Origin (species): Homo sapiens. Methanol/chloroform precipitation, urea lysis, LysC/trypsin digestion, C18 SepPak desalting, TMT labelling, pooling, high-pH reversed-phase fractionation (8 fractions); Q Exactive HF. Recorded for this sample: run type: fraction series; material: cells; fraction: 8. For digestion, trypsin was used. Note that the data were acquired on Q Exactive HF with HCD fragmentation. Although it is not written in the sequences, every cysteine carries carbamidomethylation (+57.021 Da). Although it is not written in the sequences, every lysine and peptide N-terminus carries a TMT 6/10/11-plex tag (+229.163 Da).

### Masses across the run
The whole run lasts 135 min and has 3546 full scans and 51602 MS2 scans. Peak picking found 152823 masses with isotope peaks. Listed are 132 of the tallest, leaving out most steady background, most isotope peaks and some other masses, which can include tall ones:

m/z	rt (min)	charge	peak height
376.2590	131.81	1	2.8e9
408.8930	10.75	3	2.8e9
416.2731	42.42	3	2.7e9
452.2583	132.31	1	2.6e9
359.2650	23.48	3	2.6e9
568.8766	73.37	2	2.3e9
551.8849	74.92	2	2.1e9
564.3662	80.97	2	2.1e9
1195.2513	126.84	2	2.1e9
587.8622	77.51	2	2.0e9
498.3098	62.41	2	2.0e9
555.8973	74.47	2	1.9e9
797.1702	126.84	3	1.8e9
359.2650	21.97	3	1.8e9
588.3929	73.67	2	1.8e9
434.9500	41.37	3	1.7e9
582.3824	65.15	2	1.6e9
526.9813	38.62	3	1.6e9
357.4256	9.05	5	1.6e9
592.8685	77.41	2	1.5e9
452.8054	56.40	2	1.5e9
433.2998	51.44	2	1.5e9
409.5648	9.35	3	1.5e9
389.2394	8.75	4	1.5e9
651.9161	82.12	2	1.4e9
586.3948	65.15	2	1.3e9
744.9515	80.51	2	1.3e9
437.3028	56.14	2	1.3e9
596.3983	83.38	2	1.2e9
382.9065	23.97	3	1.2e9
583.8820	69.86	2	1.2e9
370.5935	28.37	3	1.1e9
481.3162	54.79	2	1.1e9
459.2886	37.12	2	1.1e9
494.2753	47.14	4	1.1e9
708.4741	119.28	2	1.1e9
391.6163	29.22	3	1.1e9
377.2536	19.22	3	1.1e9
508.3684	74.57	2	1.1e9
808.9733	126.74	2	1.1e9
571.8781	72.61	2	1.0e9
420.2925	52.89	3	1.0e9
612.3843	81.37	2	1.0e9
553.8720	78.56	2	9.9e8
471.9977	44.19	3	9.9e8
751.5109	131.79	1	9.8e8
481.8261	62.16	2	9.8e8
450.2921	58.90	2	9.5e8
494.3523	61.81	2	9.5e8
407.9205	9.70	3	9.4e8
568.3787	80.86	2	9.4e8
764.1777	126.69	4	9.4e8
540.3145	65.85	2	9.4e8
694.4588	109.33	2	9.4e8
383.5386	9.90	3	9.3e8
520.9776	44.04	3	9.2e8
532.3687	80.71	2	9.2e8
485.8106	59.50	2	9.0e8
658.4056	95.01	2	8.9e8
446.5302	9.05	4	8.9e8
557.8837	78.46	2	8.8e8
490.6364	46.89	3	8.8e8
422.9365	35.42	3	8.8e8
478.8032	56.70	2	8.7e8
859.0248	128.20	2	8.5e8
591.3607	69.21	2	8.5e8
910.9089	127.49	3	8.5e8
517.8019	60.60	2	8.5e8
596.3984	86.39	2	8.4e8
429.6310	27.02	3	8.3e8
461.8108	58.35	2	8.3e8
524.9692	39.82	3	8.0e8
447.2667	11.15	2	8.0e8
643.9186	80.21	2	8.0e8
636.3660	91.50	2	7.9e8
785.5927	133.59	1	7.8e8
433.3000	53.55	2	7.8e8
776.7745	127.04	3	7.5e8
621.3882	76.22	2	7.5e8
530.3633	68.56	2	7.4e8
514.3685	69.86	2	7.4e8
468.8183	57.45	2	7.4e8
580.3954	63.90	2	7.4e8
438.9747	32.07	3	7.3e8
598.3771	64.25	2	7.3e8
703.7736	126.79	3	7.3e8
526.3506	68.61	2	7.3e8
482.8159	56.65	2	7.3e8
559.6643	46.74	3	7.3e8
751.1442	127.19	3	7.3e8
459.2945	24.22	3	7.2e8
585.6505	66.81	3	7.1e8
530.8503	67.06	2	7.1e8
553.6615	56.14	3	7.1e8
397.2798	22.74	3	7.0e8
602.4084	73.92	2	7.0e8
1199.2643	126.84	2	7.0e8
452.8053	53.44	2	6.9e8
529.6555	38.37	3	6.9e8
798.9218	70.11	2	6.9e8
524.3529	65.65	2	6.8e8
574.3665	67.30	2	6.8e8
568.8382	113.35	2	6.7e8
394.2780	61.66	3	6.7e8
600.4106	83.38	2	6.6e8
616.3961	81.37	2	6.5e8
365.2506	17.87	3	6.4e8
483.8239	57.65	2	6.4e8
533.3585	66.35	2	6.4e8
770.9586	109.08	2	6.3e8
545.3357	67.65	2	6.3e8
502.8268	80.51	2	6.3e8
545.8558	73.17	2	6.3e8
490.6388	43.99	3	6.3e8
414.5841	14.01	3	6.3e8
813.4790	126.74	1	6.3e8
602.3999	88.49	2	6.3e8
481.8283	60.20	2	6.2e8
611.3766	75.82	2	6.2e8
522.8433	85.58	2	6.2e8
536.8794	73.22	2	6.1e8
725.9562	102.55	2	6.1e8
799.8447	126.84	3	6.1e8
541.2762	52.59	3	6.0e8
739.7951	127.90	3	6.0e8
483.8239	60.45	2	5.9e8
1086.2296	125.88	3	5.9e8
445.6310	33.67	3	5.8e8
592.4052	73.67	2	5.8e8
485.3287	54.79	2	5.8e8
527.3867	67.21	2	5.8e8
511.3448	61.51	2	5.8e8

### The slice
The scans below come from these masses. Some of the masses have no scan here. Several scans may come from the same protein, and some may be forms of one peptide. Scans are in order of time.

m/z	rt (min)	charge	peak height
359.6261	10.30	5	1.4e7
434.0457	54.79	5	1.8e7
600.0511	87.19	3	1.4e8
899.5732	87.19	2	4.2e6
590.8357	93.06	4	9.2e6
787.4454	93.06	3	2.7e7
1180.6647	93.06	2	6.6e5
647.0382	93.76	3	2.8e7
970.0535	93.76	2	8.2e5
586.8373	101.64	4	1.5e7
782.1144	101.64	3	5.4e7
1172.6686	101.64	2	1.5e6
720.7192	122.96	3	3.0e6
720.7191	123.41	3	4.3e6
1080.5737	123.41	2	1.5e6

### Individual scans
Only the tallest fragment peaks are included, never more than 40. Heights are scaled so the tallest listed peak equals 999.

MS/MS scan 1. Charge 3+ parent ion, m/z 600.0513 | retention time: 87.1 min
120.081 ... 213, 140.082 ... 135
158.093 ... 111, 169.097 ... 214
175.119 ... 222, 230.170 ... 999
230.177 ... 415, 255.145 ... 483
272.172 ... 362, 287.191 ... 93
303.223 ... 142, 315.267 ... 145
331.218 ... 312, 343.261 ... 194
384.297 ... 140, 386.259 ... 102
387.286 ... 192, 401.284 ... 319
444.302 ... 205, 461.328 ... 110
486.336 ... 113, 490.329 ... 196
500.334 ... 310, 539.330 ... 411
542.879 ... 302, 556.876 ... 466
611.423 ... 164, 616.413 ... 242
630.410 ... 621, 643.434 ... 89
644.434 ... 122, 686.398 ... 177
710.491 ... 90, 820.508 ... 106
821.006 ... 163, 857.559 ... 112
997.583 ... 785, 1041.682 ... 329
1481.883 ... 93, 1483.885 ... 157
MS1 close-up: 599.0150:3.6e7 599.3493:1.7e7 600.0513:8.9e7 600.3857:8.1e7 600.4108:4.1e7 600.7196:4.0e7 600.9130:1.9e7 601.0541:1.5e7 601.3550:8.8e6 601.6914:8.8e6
Peptide: TLKPTLFPAVPR [99%]
Identified fragments: 120.08 = immonium F, 158.09 = y(1)-17, 169.10 = internal PA, 175.12 = y(1), 230.17 = cleaved tag, 255.15 = y(2)-17, 272.17 = y(2), 303.22 = a(1), 331.22 = b(1), 401.28 = b(3)(2+), 444.30 = b(2), 500.33 = b(5)(2+), 539.33 = y(5), 556.88 = b(6)(2+), 630.41 = b(7)(2+), 686.40 = y(6), 997.58 = y(9)

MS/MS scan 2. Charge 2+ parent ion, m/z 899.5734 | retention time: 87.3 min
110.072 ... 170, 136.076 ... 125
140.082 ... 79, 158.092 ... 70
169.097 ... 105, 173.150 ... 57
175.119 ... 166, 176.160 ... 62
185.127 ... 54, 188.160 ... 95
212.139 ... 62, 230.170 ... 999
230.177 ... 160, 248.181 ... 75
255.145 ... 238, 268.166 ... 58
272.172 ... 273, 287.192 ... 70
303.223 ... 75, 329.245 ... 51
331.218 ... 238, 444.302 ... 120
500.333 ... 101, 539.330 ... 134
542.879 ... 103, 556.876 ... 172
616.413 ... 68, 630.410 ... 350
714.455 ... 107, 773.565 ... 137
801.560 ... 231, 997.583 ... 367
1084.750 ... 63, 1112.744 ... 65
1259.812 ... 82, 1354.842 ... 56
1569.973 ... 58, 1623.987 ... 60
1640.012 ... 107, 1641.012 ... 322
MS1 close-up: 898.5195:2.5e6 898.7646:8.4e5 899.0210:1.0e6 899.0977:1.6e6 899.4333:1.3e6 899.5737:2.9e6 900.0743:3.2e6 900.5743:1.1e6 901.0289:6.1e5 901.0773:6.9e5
The same neutral mass as scan 1, at another charge and at about the same time. The peaks in common include scan 1's b(1), b(2), b(6)(2+), b(7)(2+), y(1), y(2), y(5) and y(9).
Peptide: TLKPTLFPAVPR [99%]
Identified fragments: 158.09 = y(1)-17, 169.10 = internal PA, 175.12 = y(1), 230.17 = cleaved tag, 255.15 = y(2)-17, 268.17 = internal PAV, 272.17 = y(2), 303.22 = a(1), 331.22 = b(1), 444.30 = b(2), 539.33 = y(5), 556.88 = b(6)(2+), 630.41 = b(7)(2+), 714.46 = b(9)(2+), 773.57 = a(3), 801.56 = b(3), 997.58 = y(9), 1084.75 = a(6), 1112.74 = b(6), 1259.81 = b(7), 1354.84 = y(10)

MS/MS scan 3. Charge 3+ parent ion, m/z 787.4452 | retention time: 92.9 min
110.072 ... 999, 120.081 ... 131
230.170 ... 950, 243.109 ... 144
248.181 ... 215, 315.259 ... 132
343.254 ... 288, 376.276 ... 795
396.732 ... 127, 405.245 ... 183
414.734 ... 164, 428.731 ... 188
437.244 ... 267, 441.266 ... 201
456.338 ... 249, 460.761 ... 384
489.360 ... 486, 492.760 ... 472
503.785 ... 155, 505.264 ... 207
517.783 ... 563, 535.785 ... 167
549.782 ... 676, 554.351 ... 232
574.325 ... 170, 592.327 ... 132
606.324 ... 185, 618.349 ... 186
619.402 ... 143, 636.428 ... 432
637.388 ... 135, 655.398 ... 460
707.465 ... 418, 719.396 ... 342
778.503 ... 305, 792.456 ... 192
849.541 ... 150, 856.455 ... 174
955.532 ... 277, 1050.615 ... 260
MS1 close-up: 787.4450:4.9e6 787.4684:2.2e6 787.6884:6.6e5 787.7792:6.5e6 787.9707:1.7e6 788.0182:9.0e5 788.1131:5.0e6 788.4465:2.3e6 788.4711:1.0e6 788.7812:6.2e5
Peptide: GAM[+15.9949]ITHQNIVSNAAAFLK [99%]
Identified fragments: 110.07 = immonium H, 120.08 = immonium F, 230.17 = cleaved tag, 243.11 = internal QN, 376.28 = y(1), 428.73 = b(6)(2+), 441.27 = b(3)-64, 489.36 = y(2), 492.76 = b(7)(2+), 505.26 = b(3), 549.78 = b(8)(2+), 554.35 = b(4)-64, 606.32 = b(9)(2+), 618.35 = b(4), 619.40 = y(3)-17, 636.43 = y(3), 655.40 = b(5)-64, 707.47 = y(4), 719.40 = b(5), 778.50 = y(5), 792.46 = b(6)-64, 849.54 = y(6), 856.46 = b(6), 1050.62 = y(8)

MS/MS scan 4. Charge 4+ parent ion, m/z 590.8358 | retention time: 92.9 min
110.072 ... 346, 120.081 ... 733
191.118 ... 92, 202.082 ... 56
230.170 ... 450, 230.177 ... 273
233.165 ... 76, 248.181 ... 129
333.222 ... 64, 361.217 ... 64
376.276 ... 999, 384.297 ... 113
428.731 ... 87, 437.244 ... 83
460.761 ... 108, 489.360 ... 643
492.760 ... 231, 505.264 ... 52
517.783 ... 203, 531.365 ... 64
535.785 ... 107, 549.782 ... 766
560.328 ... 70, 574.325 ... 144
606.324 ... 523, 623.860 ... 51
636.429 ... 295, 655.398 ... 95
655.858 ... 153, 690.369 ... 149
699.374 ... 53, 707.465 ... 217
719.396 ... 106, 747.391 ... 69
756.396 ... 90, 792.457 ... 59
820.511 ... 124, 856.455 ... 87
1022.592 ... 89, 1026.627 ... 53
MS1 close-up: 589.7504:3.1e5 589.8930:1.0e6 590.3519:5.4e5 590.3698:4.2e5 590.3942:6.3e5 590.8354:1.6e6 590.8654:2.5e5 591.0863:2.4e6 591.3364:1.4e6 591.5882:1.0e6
The same neutral mass as scan 3, at another charge and at about the same time. The peaks in common include scan 3's b(6)(2+), b(7)(2+), b(8)(2+), b(9)(2+), y(1), y(2), y(3) and y(4).
Peptide: GAM[+15.9949]ITHQNIVSNAAAFLK [99%]
Identified fragments: 110.07 = immonium H, 120.08 = immonium F, 202.08 = internal SN, 230.17 = cleaved tag, 376.28 = y(1), 428.73 = b(6)(2+), 489.36 = y(2), 492.76 = b(7)(2+), 505.26 = b(3), 549.78 = b(8)(2+), 606.32 = b(9)(2+), 636.43 = y(3), 655.40 = b(5)-64, 655.86 = b(10)(2+), 690.37 = b(11)-18(2+), 699.37 = b(11)(2+), 707.47 = y(4), 719.40 = b(5), 747.39 = b(12)-18(2+), 756.40 = b(12)(2+), 792.46 = b(6)-64, 856.46 = b(6)

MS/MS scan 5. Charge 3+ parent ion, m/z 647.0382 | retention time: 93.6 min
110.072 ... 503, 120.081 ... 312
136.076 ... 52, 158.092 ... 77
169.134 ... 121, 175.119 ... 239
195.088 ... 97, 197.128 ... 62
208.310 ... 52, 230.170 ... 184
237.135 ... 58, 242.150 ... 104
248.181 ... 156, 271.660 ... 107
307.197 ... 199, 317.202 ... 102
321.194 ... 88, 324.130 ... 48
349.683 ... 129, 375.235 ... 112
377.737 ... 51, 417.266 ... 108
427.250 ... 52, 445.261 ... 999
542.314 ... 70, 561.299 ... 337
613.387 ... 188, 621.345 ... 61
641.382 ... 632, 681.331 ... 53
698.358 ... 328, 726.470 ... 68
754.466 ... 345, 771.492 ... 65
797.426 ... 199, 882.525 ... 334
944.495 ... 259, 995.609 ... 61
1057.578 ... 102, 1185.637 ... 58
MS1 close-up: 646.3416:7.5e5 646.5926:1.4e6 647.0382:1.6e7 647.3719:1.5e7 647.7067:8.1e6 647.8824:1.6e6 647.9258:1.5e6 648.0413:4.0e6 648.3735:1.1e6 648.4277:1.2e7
Peptide: SQPVLQIFVHGESLR [99%]
Identified fragments: 110.07 = immonium H, 120.08 = immonium F, 158.09 = y(1)-17, 169.13 = internal PV-28, 175.12 = y(1), 195.09 = internal HG, 197.13 = internal PV, 230.17 = cleaved tag, 237.14 = internal VH, 242.15 = internal LQ, 317.20 = b(1), 324.13 = internal HGE, 349.68 = y(6)(2+), 375.24 = y(3), 417.27 = a(2), 427.25 = b(2)-18, 445.26 = b(2), 542.31 = b(3), 561.30 = y(5), 613.39 = a(4), 641.38 = b(4), 681.33 = y(6)-17, 698.36 = y(6), 726.47 = a(5), 754.47 = b(5), 797.43 = y(7), 882.53 = b(6), 944.50 = y(8), 995.61 = b(7), 1057.58 = y(9), 1185.64 = y(10)

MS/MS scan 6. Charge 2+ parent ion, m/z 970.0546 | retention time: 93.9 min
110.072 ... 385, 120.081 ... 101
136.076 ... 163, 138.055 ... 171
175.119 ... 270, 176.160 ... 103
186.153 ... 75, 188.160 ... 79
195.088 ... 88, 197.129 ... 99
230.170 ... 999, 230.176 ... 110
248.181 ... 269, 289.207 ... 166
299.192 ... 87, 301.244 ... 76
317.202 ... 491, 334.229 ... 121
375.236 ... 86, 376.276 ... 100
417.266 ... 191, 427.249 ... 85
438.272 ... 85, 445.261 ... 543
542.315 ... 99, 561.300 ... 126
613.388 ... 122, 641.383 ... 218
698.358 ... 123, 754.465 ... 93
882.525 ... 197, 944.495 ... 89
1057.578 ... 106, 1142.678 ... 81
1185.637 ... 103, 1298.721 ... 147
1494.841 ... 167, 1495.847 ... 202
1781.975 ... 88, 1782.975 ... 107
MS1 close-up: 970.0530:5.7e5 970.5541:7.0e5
The same neutral mass as scan 5, at another charge and at about the same time. Shared peaks include scan 5's b(6), y(1), y(3), y(5), y(6), y(8), y(9) and y(10).
Peptide: SQPVLQIFVHGESLR [99%]
Identified fragments: 110.07 = immonium H, 120.08 = immonium F, 175.12 = y(1), 195.09 = internal HG, 197.13 = internal PV, 230.17 = cleaved tag, 289.21 = a(1), 317.20 = b(1), 375.24 = y(3), 417.27 = a(2), 427.25 = b(2)-18, 438.27 = internal QPVL, 445.26 = b(2), 542.32 = b(3), 561.30 = y(5), 613.39 = a(4), 641.38 = b(4), 698.36 = y(6), 754.47 = b(5), 882.53 = b(6), 944.50 = y(8), 1057.58 = y(9), 1142.68 = b(8), 1185.64 = y(10), 1298.72 = y(11), 1494.84 = y(13), 1495.85 = y(13) isotope

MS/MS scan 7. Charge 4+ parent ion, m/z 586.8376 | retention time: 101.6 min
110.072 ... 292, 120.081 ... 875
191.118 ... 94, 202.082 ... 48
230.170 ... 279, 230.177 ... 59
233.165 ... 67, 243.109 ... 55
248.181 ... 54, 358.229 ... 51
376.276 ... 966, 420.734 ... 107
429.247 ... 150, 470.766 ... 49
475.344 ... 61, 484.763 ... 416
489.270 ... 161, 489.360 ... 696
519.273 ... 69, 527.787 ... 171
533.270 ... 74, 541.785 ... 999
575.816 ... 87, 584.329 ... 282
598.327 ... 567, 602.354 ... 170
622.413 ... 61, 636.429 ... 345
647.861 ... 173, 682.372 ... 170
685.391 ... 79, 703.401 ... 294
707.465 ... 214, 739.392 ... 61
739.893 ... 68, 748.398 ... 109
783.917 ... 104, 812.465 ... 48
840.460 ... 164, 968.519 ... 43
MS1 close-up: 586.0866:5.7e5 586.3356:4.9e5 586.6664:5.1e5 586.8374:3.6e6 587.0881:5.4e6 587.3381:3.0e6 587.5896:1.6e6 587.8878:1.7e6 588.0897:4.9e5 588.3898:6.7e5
Against scan 3, the neutral mass is about 15.99 Da lighter. Recurring here: scan 3's y(1), y(2), y(3) and y(4). Shifted by that mass, divided by the ion's charge: scan 3's b(3) to 489.27, b(4) to 602.35, b(5) to 703.40, b(6) to 840.46, b(6)(2+) to 420.73.
Peptide: GAMITHQNIVSNAAAFLK [99%]
Identified fragments: 110.07 = immonium H, 120.08 = immonium F, 202.08 = internal SN, 230.17 = cleaved tag, 243.11 = internal QN, 358.23 = b(2), 376.28 = y(1), 420.73 = b(6)(2+), 484.76 = b(7)(2+), 489.27 = b(3), 489.36 = y(2), 533.27 = b(8)-17(2+), 541.79 = b(8)(2+), 598.33 = b(9)(2+), 602.35 = b(4), 636.43 = y(3), 647.86 = b(10)(2+), 682.37 = b(11)-18(2+), 685.39 = b(5)-18, 703.40 = b(5), 707.47 = y(4), 739.39 = b(12)-18(2+), 739.89 = b(12)-18(2+) isotope, 748.40 = b(12)(2+), 783.92 = b(13)(2+), 812.47 = y(13)-18(2+), 840.46 = b(6), 968.52 = b(7)

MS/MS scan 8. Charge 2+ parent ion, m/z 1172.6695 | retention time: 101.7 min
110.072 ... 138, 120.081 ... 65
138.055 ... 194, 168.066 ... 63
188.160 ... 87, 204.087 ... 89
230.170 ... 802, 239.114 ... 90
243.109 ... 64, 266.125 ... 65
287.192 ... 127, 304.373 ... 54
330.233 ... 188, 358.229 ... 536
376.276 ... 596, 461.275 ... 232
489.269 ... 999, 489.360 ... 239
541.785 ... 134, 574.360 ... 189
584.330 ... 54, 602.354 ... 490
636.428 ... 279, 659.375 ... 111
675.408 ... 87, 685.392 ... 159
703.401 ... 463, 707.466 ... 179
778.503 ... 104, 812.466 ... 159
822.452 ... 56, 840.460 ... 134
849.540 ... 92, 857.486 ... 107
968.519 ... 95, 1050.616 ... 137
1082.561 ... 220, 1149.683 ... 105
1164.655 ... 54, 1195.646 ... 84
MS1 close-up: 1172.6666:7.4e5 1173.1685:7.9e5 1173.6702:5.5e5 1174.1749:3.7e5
Same neutral mass as scan 7, in a different charge state and at about the same time. Recurring here: that scan's b(4), b(5), b(6), b(7), y(1), y(2), y(3) and y(4).
Peptide: GAMITHQNIVSNAAAFLK [99%]
Identified fragments: 110.07 = immonium H, 120.08 = immonium F, 230.17 = cleaved tag, 239.11 = internal TH, 243.11 = internal QN, 266.13 = internal HQ, 287.19 = b(1), 330.23 = a(2), 358.23 = b(2), 376.28 = y(1), 461.28 = a(3), 489.27 = b(3), 489.36 = y(2), 574.36 = a(4), 602.35 = b(4), 636.43 = y(3), 675.41 = a(5), 685.39 = b(5)-18, 703.40 = b(5), 707.47 = y(4), 778.50 = y(5), 812.47 = y(13)-18(2+), 822.45 = b(6)-18, 840.46 = b(6), 849.54 = y(6), 968.52 = b(7), 1050.62 = y(8), 1082.56 = b(8), 1149.68 = y(9), 1195.65 = b(9)

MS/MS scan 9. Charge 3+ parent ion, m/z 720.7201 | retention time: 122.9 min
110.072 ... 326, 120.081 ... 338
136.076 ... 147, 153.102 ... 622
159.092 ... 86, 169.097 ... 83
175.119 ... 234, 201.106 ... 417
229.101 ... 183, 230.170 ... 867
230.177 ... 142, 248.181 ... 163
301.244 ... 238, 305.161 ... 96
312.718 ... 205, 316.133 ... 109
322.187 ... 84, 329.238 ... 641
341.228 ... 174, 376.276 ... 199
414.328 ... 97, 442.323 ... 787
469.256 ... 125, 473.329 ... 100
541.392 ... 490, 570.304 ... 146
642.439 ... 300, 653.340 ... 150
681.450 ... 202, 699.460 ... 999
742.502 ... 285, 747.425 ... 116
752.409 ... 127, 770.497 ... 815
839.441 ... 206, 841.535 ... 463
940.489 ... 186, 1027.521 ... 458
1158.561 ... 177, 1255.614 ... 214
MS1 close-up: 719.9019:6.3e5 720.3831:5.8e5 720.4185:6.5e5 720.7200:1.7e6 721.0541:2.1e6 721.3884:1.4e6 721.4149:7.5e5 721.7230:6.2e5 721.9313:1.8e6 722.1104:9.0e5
Peptide: VIVTGAAPM[+15.9949]STSVMTFFR [60%]; VIVTGAAPMSTSVM[+15.9949]TFFR [40%]
Identified fragments, assuming the first: 120.08 = immonium F, 169.10 = internal AP, 175.12 = y(1), 230.17 = cleaved tag, 301.24 = a(1), 305.16 = y(2)-17, 316.13 = internal APM[+15.9949], 322.19 = y(2), 329.24 = b(1), 414.33 = a(2), 442.32 = b(2), 469.26 = y(3), 541.39 = b(3), 570.30 = y(4), 642.44 = b(4), 681.45 = b(5)-18, 699.46 = b(5), 742.50 = a(6), 770.50 = b(6), 841.54 = b(7), 1158.56 = y(10)-64, 1255.61 = y(11)-64

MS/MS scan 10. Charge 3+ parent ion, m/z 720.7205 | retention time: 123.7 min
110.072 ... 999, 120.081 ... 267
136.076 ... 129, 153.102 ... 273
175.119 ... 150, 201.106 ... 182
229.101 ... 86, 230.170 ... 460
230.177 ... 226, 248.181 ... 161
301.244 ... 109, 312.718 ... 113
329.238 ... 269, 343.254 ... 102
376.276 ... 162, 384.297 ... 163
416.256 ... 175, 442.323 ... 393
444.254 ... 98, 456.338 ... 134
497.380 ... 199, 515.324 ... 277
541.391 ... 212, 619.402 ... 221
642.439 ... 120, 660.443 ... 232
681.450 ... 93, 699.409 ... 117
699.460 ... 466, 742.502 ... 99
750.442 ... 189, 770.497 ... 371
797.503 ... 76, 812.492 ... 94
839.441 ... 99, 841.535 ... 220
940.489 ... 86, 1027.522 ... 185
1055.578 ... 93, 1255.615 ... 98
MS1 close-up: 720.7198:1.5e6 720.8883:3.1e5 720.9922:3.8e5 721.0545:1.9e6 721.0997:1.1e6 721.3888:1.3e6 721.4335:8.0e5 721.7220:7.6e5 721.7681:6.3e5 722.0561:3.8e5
Peptide: VIVTGAAPM[+15.9949]STSVMTFFR [45%]; VIVTGAAPMSTSVM[+15.9949]TFFR [40%]
Identified fragments, assuming the first: 120.08 = immonium F, 175.12 = y(1), 230.17 = cleaved tag, 301.24 = a(1), 329.24 = b(1), 442.32 = b(2), 541.39 = b(3), 642.44 = b(4), 681.45 = b(5)-18, 699.46 = b(5), 742.50 = a(6), 770.50 = b(6), 841.54 = b(7), 1255.62 = y(11)-64

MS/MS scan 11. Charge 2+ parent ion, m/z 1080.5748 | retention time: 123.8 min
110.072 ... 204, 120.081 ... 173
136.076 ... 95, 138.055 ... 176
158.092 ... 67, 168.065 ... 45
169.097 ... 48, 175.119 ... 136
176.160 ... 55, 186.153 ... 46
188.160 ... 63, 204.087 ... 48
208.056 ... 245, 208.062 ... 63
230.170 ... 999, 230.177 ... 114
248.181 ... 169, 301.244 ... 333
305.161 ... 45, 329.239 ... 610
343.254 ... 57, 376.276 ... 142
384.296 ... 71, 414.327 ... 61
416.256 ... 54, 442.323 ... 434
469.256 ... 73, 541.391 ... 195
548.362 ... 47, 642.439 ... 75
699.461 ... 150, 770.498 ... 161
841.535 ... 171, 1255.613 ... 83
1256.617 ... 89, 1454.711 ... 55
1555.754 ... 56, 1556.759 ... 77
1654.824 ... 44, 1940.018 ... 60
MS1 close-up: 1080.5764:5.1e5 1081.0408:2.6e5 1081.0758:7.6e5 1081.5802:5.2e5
Peptide: VIVTGAAPM[+15.9949]STSVMTFFR [65%]; VIVTGAAPMSTSVM[+15.9949]TFFR [35%]
Identified fragments, assuming the first: 120.08 = immonium F, 158.09 = y(1)-17, 169.10 = internal AP, 175.12 = y(1), 230.17 = cleaved tag, 301.24 = a(1), 305.16 = y(2)-17, 329.24 = b(1), 414.33 = a(2), 442.32 = b(2), 469.26 = y(3), 541.39 = b(3), 642.44 = b(4), 699.46 = b(5), 770.50 = b(6), 841.54 = b(7), 1255.61 = y(11)-64, 1256.62 = y(11)-64 isotope, 1454.71 = y(14)-64, 1555.75 = y(15)-64, 1556.76 = y(15)-64 isotope, 1654.82 = y(16)-64

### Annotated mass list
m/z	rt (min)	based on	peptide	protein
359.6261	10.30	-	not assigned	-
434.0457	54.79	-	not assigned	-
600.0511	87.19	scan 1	TLKPTLFPAVPR	ACSL5
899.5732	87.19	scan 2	TLKPTLFPAVPR	ACSL5
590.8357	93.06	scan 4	GAM[+15.9949]ITHQNIVSNAAAFLK	ACSL5
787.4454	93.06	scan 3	GAM[+15.9949]ITHQNIVSNAAAFLK	ACSL5
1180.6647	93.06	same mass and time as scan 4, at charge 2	GAM[+15.9949]ITHQNIVSNAAAFLK	ACSL5
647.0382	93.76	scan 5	SQPVLQIFVHGESLR	ACSL5
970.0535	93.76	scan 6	SQPVLQIFVHGESLR	ACSL5
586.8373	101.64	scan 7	GAMITHQNIVSNAAAFLK	ACSL5
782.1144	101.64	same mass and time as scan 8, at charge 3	GAMITHQNIVSNAAAFLK	ACSL5
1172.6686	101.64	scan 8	GAMITHQNIVSNAAAFLK	ACSL5
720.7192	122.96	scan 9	VIVTGAAPM[+15.9949]STSVMTFFR (site uncertain)	ACSL5
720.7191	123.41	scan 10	VIVTGAAPM[+15.9949]STSVMTFFR (site uncertain)	ACSL5
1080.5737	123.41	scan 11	VIVTGAAPM[+15.9949]STSVMTFFR (site uncertain)	ACSL5

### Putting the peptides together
- Scans 1, 2, 3, 4, 5, 6, 7, 8, 9, 10 and 11: 4 peptides of Long-chain-fatty-acid--CoA ligase 5 (ACSL5, Q9ULC5). These scans cover residues 270-287, 342-353, 415-432 and 565-579 of its 683 residues.